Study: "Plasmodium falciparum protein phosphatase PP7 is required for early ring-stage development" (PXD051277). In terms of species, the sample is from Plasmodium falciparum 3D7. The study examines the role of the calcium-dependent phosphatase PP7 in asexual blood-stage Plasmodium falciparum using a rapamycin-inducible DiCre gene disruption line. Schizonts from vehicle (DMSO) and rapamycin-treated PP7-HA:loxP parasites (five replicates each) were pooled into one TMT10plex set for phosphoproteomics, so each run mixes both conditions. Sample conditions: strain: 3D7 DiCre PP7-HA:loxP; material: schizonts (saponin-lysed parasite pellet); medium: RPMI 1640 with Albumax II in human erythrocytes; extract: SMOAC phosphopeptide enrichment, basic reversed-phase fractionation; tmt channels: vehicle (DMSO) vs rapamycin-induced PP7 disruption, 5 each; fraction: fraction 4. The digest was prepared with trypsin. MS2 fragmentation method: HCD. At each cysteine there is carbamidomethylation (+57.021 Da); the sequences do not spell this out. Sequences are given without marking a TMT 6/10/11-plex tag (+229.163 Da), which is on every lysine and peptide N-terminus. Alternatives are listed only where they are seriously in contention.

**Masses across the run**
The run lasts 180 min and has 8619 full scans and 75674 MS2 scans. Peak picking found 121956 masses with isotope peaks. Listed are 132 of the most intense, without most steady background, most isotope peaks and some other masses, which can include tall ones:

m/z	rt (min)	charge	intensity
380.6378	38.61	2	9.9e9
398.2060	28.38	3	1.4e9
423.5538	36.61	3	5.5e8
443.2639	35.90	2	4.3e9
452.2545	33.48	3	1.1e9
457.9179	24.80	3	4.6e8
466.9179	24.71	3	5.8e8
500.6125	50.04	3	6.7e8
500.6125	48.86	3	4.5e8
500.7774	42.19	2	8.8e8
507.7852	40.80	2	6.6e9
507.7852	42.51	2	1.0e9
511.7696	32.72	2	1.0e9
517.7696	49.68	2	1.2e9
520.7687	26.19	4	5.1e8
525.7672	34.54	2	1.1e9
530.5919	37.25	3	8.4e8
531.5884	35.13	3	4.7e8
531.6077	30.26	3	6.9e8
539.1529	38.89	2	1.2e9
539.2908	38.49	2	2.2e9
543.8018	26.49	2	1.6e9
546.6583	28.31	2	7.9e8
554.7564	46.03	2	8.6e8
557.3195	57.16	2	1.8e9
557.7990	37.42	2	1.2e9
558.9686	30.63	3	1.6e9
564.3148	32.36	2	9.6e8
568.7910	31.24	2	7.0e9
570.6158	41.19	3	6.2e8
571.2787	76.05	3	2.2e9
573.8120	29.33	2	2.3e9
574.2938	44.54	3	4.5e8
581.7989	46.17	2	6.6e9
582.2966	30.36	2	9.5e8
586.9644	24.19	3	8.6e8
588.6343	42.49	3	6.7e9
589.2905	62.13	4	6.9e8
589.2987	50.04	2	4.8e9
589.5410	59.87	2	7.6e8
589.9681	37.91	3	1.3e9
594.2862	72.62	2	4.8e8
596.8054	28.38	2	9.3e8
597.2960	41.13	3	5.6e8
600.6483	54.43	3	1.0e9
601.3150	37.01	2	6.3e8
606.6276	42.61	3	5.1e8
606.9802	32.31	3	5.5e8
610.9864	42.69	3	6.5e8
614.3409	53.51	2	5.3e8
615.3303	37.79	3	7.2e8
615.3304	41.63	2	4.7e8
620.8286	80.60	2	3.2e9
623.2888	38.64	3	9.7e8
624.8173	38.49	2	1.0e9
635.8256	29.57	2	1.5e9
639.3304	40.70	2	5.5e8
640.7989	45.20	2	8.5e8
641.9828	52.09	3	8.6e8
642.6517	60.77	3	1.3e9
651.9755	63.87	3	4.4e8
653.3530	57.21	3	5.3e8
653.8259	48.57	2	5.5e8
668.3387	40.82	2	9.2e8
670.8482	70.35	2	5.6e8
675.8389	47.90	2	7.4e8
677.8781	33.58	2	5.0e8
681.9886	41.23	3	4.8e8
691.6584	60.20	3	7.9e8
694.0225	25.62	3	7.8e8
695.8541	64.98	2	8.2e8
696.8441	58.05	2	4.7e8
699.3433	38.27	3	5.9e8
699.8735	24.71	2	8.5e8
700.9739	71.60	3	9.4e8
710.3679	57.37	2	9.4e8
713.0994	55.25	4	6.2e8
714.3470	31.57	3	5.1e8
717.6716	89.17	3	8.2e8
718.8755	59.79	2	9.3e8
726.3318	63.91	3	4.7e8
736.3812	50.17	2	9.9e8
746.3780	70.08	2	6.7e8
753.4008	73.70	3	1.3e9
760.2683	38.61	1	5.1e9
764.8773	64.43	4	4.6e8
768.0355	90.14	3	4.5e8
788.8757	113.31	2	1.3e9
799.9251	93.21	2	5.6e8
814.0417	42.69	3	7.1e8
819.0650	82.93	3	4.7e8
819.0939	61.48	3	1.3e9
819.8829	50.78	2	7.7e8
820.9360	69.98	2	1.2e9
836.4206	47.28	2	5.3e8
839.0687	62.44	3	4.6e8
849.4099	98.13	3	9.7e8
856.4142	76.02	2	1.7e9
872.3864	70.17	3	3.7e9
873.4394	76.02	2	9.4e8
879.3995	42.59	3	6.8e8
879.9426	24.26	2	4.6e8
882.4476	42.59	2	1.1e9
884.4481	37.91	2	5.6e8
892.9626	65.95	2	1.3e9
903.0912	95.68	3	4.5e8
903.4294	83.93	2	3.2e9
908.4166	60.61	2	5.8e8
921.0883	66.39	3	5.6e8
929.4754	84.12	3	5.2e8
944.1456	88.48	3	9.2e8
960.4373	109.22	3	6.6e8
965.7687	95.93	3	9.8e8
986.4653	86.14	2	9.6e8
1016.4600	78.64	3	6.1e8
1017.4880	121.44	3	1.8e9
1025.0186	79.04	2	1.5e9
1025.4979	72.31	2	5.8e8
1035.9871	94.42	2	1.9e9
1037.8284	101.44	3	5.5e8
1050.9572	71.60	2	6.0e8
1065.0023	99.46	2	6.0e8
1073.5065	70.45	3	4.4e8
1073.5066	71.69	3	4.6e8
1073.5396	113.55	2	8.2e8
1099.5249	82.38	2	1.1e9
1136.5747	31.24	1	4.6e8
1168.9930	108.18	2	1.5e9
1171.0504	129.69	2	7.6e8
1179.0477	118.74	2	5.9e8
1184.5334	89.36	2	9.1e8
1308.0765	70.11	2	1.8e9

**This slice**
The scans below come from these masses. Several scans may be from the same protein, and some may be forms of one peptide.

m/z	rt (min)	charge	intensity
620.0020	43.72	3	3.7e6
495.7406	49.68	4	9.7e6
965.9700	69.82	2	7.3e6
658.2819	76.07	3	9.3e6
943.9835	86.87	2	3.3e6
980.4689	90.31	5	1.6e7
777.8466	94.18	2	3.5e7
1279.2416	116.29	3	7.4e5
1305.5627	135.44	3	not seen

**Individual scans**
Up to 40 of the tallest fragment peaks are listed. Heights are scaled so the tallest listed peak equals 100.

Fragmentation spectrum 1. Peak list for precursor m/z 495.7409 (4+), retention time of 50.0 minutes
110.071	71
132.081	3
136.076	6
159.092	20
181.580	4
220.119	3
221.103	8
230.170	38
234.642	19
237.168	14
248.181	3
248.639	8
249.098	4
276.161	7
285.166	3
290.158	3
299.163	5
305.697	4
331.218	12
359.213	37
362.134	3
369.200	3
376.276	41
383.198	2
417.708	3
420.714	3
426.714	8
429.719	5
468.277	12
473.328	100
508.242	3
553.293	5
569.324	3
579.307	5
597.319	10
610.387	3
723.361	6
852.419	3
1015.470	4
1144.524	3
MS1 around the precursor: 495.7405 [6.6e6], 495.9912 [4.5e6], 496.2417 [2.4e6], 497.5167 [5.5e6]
Identified fragments: 376.276 y1 +K | 473.328 y2 +P | 237.168 y2(2+) | 610.387 y3 +H | 305.697 y3(2+) | 359.213 b1 +E | 248.639 b2(2+) +H | 597.319 b3 +T | 299.163 b3(2+) | 579.307 b3-H2O | 290.158 b3-H2O(2+) | 383.198 b4-H2O(2+) | 852.419 b5-H3PO4 | 426.714 b5-H3PO4(2+) | 508.242 b6-H3PO4(2+) | 1144.524 b7-H3PO4 | 331.218 a1 | 468.277 a2 | 569.324 a3 | 110.071 imm H | 136.076 imm Y | 159.092 imm W | 230.170 tag ion
Interpretation: EHTWS[+79.9663]YEQHPK (confidence 0.70); or EHT[+79.9663]WSYEQHPK (confidence 0.25)
The fragments leave the site open.
Protein: U3 small nucleolar RNA-associated protein 4, putative (PF3D7_1333600, Q8IDZ2)

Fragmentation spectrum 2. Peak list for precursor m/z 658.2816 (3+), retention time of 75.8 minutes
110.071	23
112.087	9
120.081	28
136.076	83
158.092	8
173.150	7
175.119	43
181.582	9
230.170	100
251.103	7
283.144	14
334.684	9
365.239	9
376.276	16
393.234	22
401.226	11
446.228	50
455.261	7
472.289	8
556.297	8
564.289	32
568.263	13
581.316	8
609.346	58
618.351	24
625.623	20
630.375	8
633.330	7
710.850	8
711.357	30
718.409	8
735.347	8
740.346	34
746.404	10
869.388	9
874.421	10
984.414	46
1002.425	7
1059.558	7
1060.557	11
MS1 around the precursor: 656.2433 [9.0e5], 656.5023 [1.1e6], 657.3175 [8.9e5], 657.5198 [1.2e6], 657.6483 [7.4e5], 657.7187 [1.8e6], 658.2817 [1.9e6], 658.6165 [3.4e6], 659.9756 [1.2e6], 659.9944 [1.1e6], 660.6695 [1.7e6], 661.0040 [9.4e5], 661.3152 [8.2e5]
Identified fragments: 175.119 y1 +R | 581.316 y4 +YSR | 446.228 y6(2+) +YF | 568.263 y8(2+) +ED | 393.234 b1 +Y | 556.297 b2 +Y | 158.092 y1-NH3 | 401.226 y3-NH3 | 564.289 y4-NH3 | 711.357 y5-NH3 | 874.421 y6-NH3 | 740.346 b4-H3PO4 | 869.388 b5-H3PO4 | 984.414 b6-H3PO4 | 365.239 a1 | 625.623 p-H3PO4(3+) | 251.103 int YS | 112.087 imm R-NH3 | 120.081 imm F | 136.076 imm Y | 230.170 tag ion
Interpretation: YYS[+79.9663]DEDYFYSRR (confidence 0.99)
Protein: Lysine-specific histone demethylase 1, putative (PF3D7_1211600, Q8I5T5)

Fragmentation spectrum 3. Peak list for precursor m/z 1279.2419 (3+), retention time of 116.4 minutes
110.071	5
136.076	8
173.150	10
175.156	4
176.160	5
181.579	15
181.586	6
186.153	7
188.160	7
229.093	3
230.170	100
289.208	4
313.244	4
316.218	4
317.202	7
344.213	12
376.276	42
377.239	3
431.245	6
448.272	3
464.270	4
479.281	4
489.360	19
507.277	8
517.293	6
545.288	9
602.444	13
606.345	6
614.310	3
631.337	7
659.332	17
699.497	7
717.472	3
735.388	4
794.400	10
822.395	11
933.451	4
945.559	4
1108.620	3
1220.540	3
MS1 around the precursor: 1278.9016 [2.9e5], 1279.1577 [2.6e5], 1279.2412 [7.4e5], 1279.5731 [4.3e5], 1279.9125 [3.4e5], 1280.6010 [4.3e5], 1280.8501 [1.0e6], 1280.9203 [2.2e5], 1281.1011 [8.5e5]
Identified fragments: 376.276 y1 +K | 489.360 y2 +L | 602.444 y3 +I | 717.472 y4 +D | 945.559 y6 +NN | 1108.620 y7 +Y | 317.202 b1 +S | 431.245 b2 +N | 545.288 b3 +N | 659.332 b4 +N | 822.395 b5 +Y | 1220.540 b9-H3PO4 | 289.208 a1 | 517.293 a3 | 631.337 a4 | 794.400 a5 | 136.076 imm Y | 230.170 tag ion
Interpretation: SNNNYVS[+79.9663]DDTNEKDS[+79.9663]DYFYNNDILK with an M+1 precursor (confidence 0.45); or SNNNYVS[+79.9663]DDT[+79.9663]NEKDSDYFYNNDILK with an M+1 precursor (confidence 0.20); or SNNNYVS[+79.9663]DDTNEKDSDY[+79.9663]FYNNDILK with an M+1 precursor (confidence 0.20)
The fragments leave the site open.
Protein: Lysine-specific histone demethylase 1, putative (PF3D7_1211600, Q8I5T5)

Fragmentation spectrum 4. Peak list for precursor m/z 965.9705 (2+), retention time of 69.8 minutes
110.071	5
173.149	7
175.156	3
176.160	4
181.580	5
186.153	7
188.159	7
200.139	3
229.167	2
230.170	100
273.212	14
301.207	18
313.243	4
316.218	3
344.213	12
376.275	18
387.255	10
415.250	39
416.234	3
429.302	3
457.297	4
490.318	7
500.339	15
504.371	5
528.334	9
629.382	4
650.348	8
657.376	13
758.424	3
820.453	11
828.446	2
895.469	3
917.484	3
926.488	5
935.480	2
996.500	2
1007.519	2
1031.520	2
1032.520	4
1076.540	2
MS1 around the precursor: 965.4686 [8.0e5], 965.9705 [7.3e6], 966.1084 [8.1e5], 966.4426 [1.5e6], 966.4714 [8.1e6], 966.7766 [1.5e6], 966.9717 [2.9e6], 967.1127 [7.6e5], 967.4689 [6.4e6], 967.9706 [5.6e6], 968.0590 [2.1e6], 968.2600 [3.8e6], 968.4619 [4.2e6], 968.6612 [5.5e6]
Identified fragments: 376.275 y1 +K | 490.318 y2 +N | 650.348 y3 +C | 820.453 y5 +GL | 935.480 y6 +D | 301.207 b1 +A | 415.250 b2 +N | 528.334 b3 +I | 657.376 b4 +E | 758.424 b5 +T | 273.212 a1 | 387.255 a2 | 500.339 a3 | 629.382 a4 | 230.170 tag ion
Interpretation: ANIETS[+79.9663]ADGLCNK (confidence 0.95)
Protein: U3 small nucleolar RNA-associated protein 4, putative (PF3D7_1333600, Q8IDZ2)

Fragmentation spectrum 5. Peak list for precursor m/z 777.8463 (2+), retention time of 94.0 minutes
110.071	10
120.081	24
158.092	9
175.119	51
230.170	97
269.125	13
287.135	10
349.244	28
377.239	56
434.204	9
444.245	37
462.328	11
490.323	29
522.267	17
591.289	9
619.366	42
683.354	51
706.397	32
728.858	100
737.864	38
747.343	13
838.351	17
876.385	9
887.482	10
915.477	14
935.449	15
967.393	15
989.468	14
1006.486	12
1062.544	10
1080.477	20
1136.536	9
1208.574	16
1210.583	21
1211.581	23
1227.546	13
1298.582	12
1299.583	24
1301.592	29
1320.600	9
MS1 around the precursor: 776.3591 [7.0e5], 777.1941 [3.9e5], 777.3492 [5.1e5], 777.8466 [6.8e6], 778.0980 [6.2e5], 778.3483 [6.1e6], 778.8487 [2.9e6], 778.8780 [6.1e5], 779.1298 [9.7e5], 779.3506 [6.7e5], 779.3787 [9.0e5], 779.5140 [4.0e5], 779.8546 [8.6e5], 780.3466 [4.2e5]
Identified fragments: 175.119 y1 +R | 522.267 y4 +AFE | 377.239 b1 +F | 490.323 b2 +I | 619.366 b3 +E | 706.397 b4 +S | 158.092 y1-NH3 | 287.135 y2-NH3 | 434.204 y3-NH3 | 591.289 y5-H3PO4 | 838.351 y7-H3PO4 | 967.393 y8-H3PO4 | 1080.477 y9-H3PO4 | 935.449 b6-H3PO4 | 1006.486 b7-H3PO4 | 349.244 a1 | 462.328 a2 | 728.858 p-H3PO4(2+) | 120.081 imm F | 230.170 tag ion
Interpretation: FIESCS[+79.9663]AFER (confidence 0.99)
Protein: Heat shock protein 101 (PF3D7_1116800, Q8IIJ8)

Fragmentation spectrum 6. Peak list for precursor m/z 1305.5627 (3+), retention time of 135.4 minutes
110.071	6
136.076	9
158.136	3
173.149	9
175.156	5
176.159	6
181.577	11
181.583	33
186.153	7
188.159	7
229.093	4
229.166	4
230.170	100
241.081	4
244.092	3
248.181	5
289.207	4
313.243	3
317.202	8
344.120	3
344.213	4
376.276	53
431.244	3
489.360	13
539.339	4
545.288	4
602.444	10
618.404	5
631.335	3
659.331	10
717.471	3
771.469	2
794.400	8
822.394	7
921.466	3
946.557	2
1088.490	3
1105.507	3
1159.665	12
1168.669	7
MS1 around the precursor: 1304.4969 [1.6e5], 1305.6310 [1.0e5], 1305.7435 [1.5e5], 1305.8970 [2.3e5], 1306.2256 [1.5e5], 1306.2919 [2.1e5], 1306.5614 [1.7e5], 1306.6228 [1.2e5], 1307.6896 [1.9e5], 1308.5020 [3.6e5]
Identified fragments: 376.276 y1 +K | 489.360 y2 +L | 602.444 y3 +I | 717.471 y4 +D | 317.202 b1 +S | 431.244 b2 +N | 545.288 b3 +N | 659.331 b4 +N | 822.394 b5 +Y | 921.466 b6 +V | 1105.507 b8-H3PO4 | 289.207 a1 | 631.335 a4 | 794.400 a5 | 344.120 int NND | 136.076 imm Y | 230.170 tag ion
Interpretation: SNNNYVS[+79.9663]DDTNEKDS[+79.9663]DYFY[+79.9663]NNDILK (confidence 0.20); or SNNNYVS[+79.9663]DDTNEKDS[+79.9663]DY[+79.9663]FYNNDILK (confidence 0.15); or SNNNYVS[+79.9663]DDT[+79.9663]NEKDS[+79.9663]DYFYNNDILK (confidence 0.15); or SNNNYVS[+79.9663]DDTNEKDSDY[+79.9663]FY[+79.9663]NNDILK (confidence 0.10)
The fragments leave the site open.
Protein: Lysine-specific histone demethylase 1, putative (PF3D7_1211600, Q8I5T5), if the peptide is right

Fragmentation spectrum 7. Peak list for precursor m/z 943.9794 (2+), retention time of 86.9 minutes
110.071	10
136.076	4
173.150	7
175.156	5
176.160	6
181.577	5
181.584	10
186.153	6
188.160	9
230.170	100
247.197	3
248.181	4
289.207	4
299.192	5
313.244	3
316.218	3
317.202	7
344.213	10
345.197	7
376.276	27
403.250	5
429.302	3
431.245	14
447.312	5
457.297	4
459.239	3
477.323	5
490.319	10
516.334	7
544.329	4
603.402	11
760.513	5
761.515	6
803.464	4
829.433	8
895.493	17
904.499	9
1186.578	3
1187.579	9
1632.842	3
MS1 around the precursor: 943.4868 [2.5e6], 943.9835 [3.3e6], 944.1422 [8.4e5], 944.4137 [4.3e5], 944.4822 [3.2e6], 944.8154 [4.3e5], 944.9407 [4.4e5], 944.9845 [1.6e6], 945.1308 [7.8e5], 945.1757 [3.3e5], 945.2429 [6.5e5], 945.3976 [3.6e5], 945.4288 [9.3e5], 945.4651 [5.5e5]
Identified fragments: 376.276 y1 +K | 490.319 y2 +N | 603.402 y3 +I | 317.202 b1 +S | 431.245 b2 +N | 544.329 b3 +I | 829.433 b6-H3PO4 | 1186.578 b9-H3PO4 | 289.207 a1 | 403.250 a2 | 516.334 a3 | 230.170 tag ion
Interpretation: SNIST[+79.9663]DELDINK (confidence 0.50); or SNIS[+79.9663]TDELDINK (confidence 0.45)
The fragments leave the site open.
Protein: Lysine-specific histone demethylase 1, putative (PF3D7_1211600, Q8I5T5)

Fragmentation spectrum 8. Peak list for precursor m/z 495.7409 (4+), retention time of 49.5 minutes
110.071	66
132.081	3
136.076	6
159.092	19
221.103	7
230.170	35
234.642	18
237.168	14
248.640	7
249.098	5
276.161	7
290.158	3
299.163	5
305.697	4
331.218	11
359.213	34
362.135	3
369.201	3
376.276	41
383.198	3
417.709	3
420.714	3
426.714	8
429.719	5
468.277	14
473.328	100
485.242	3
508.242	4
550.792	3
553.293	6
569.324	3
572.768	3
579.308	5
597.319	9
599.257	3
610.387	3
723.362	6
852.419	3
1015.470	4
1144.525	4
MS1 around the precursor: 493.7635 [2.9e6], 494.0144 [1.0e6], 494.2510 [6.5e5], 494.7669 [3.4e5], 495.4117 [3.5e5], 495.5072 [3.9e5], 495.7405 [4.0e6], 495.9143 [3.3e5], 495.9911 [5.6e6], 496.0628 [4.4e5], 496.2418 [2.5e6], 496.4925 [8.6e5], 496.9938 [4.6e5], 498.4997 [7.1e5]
Identified fragments: 376.276 y1 +K | 473.328 y2 +P | 237.168 y2(2+) | 610.387 y3 +H | 305.697 y3(2+) | 359.213 b1 +E | 248.640 b2(2+) +H | 597.319 b3 +T | 299.163 b3(2+) | 579.308 b3-H2O | 290.158 b3-H2O(2+) | 383.198 b4-H2O(2+) | 852.419 b5-H3PO4 | 426.714 b5-H3PO4(2+) | 508.242 b6-H3PO4(2+) | 1144.525 b7-H3PO4 | 572.768 b7-H3PO4(2+) | 331.218 a1 | 468.277 a2 | 569.324 a3 | 110.071 imm H | 136.076 imm Y | 159.092 imm W | 230.170 tag ion
Interpretation: EHTWS[+79.9663]YEQHPK (confidence 0.60); or EHT[+79.9663]WSYEQHPK (confidence 0.35)
The fragments leave the site open.
Protein: U3 small nucleolar RNA-associated protein 4, putative (PF3D7_1333600, Q8IDZ2)

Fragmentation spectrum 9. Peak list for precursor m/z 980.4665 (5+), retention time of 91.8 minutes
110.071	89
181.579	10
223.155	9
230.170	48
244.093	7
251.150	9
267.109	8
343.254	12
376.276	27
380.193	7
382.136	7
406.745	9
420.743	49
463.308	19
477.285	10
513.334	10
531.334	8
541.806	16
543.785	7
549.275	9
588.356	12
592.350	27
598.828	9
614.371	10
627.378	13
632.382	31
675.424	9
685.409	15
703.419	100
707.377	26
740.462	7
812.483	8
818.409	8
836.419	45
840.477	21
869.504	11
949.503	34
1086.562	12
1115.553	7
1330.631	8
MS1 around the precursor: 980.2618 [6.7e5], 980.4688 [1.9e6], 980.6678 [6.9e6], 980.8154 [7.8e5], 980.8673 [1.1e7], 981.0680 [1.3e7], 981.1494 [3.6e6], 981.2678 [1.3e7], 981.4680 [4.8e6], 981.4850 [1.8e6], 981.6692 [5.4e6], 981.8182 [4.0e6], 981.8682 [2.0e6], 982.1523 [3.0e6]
Identified fragments: 376.276 y1 +K | 463.308 y2 +S | 592.350 y3 +E | 707.377 y4 +D | 836.419 y5 +E | 949.503 y6 +L | 1086.562 y7 +H | 543.785 y7(2+) | 1330.631 y9 +DE | 343.254 b1 +I | 531.334 b3 +TS | 632.382 b4 +T | 703.419 b5 +A | 840.477 b6 +H | 420.743 b6(2+) | 477.285 b7(2+) +L | 541.806 b8(2+) +E | 598.828 b9(2+) +N | 223.155 y2-H2O(2+) | 818.409 y5-H2O | 614.371 b4-H2O | 685.409 b5-H2O | 675.424 a5 | 812.483 a6 | 244.093 int EN | 251.150 int HL | 267.109 int EH | 380.193 int HLE | 382.136 int DEH | 110.071 imm H | 230.170 tag ion
Interpretation: ITSTAHLENNTNNQGNGKDEYAS[+79.9663]DTLLQDEHLEDESK (confidence 0.35); or ITSTAHLENNTNNQGNGKDEYASDT[+79.9663]LLQDEHLEDESK (confidence 0.20); or ITSTAHLENNT[+79.9663]NNQGNGKDEYASDTLLQDEHLEDESK (confidence 0.20); or ITSTAHLENNTNNQGNGKDEY[+79.9663]ASDTLLQDEHLEDESK (confidence 0.10)
The fragments leave the site open.
Protein: glutamine--tRNA ligase (PF3D7_1331700, Q8IE10)

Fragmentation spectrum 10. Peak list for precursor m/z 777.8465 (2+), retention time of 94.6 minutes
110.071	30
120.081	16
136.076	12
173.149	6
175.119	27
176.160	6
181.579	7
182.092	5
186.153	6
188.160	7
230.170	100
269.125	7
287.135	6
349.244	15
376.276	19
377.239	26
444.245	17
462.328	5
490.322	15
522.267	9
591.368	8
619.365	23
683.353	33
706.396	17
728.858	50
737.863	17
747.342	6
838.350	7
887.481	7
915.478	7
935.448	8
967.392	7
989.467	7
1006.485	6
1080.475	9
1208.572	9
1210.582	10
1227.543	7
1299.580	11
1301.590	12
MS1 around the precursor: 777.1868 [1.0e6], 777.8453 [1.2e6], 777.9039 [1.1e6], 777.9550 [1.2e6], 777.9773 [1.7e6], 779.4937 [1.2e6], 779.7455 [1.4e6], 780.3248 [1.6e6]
The same precursor as scan 5. Shared peaks include that scan's b1, b2, b3, b4, y1 and y4.
Identified fragments: 175.119 y1 +R | 522.267 y4 +AFE | 377.239 b1 +F | 490.322 b2 +I | 619.365 b3 +E | 706.396 b4 +S | 287.135 y2-NH3 | 838.350 y7-H3PO4 | 967.392 y8-H3PO4 | 1080.475 y9-H3PO4 | 935.448 b6-H3PO4 | 1006.485 b7-H3PO4 | 349.244 a1 | 462.328 a2 | 591.368 a3 | 728.858 p-H3PO4(2+) | 120.081 imm F | 230.170 tag ion
Interpretation: FIESCS[+79.9663]AFER (confidence 0.98)
Protein: Heat shock protein 101 (PF3D7_1116800, Q8IIJ8)

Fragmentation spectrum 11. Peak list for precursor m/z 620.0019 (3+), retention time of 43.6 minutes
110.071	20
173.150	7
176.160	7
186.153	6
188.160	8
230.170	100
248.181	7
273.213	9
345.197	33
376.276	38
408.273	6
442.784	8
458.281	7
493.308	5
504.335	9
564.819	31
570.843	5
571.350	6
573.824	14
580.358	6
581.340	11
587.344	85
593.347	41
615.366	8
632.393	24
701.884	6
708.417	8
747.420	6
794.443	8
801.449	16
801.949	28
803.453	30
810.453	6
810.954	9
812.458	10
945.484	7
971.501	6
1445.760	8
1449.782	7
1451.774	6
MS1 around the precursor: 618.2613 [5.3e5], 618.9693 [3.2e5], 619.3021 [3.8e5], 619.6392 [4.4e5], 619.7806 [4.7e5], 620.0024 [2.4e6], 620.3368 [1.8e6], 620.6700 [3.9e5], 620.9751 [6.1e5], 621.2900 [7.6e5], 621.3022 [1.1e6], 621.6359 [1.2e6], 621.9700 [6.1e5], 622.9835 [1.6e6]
Identified fragments: 376.276 y1 +K | 504.335 y2 +Q | 632.393 y3 +Q | 747.420 y4 +D | 345.197 b1 +D | 458.281 b2 +I | 408.273 b3(2+) +K | 615.366 y3-NH3 | 945.484 y6-H3PO4 | 708.417 y8-H3PO4(2+) | 442.784 b4-H3PO4(2+) | 564.819 b6-H3PO4(2+) | 587.344 p-H3PO4(3+) | 230.170 tag ion
Interpretation: DIKS[+79.9663]EDQQK (confidence 0.99)
Protein: Lysine-specific histone demethylase 1, putative (PF3D7_1211600, Q8I5T5)

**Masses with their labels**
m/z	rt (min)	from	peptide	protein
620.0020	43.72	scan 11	DIKS[+79.9663]EDQQK	Lysine-specific histone demethylase 1, putative (Q8I5T5)
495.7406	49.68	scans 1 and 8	EHTWS[+79.9663]YEQHPK (site uncertain)	U3 small nucleolar RNA-associated protein 4, putative (Q8IDZ2)
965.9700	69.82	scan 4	ANIETS[+79.9663]ADGLCNK	U3 small nucleolar RNA-associated protein 4, putative (Q8IDZ2)
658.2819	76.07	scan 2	YYS[+79.9663]DEDYFYSRR	Lysine-specific histone demethylase 1, putative (Q8I5T5)
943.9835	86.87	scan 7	SNIST[+79.9663]DELDINK (site uncertain)	Lysine-specific histone demethylase 1, putative (Q8I5T5)
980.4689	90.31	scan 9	ITSTAHLENNTNNQGNGKDEYAS[+79.9663]DTLLQDEHLEDESK (site uncertain)	glutamine--tRNA ligase (Q8IE10)
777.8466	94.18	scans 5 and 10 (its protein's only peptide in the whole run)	FIESCS[+79.9663]AFER	Heat shock protein 101 (Q8IIJ8) (rests on one peptide)
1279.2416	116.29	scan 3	SNNNYVS[+79.9663]DDTNEKDS[+79.9663]DYFYNNDILK with an M+1 precursor (site uncertain)	Lysine-specific histone demethylase 1, putative (Q8I5T5)
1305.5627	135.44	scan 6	SNNNYVS[+79.9663]DDTNEKDS[+79.9663]DYFY[+79.9663]NNDILK (only a guess)	Lysine-specific histone demethylase 1, putative (Q8I5T5), if the peptide is right

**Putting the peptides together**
- Scans 1, 4 and 8: 2 peptides of U3 small nucleolar RNA-associated protein 4, putative (PF3D7_1333600, Q8IDZ2). These scans cover residues 1118-1130 and 1255-1265 of its 1335 residues.
- Scans 2, 3, 7 and 11: 4 peptides of Lysine-specific histone demethylase 1, putative (PF3D7_1211600, Q8I5T5). These scans cover residues 1304-1315, 1492-1525 and 2712-2723 of its 2961 residues. Scan 6 may belong here too.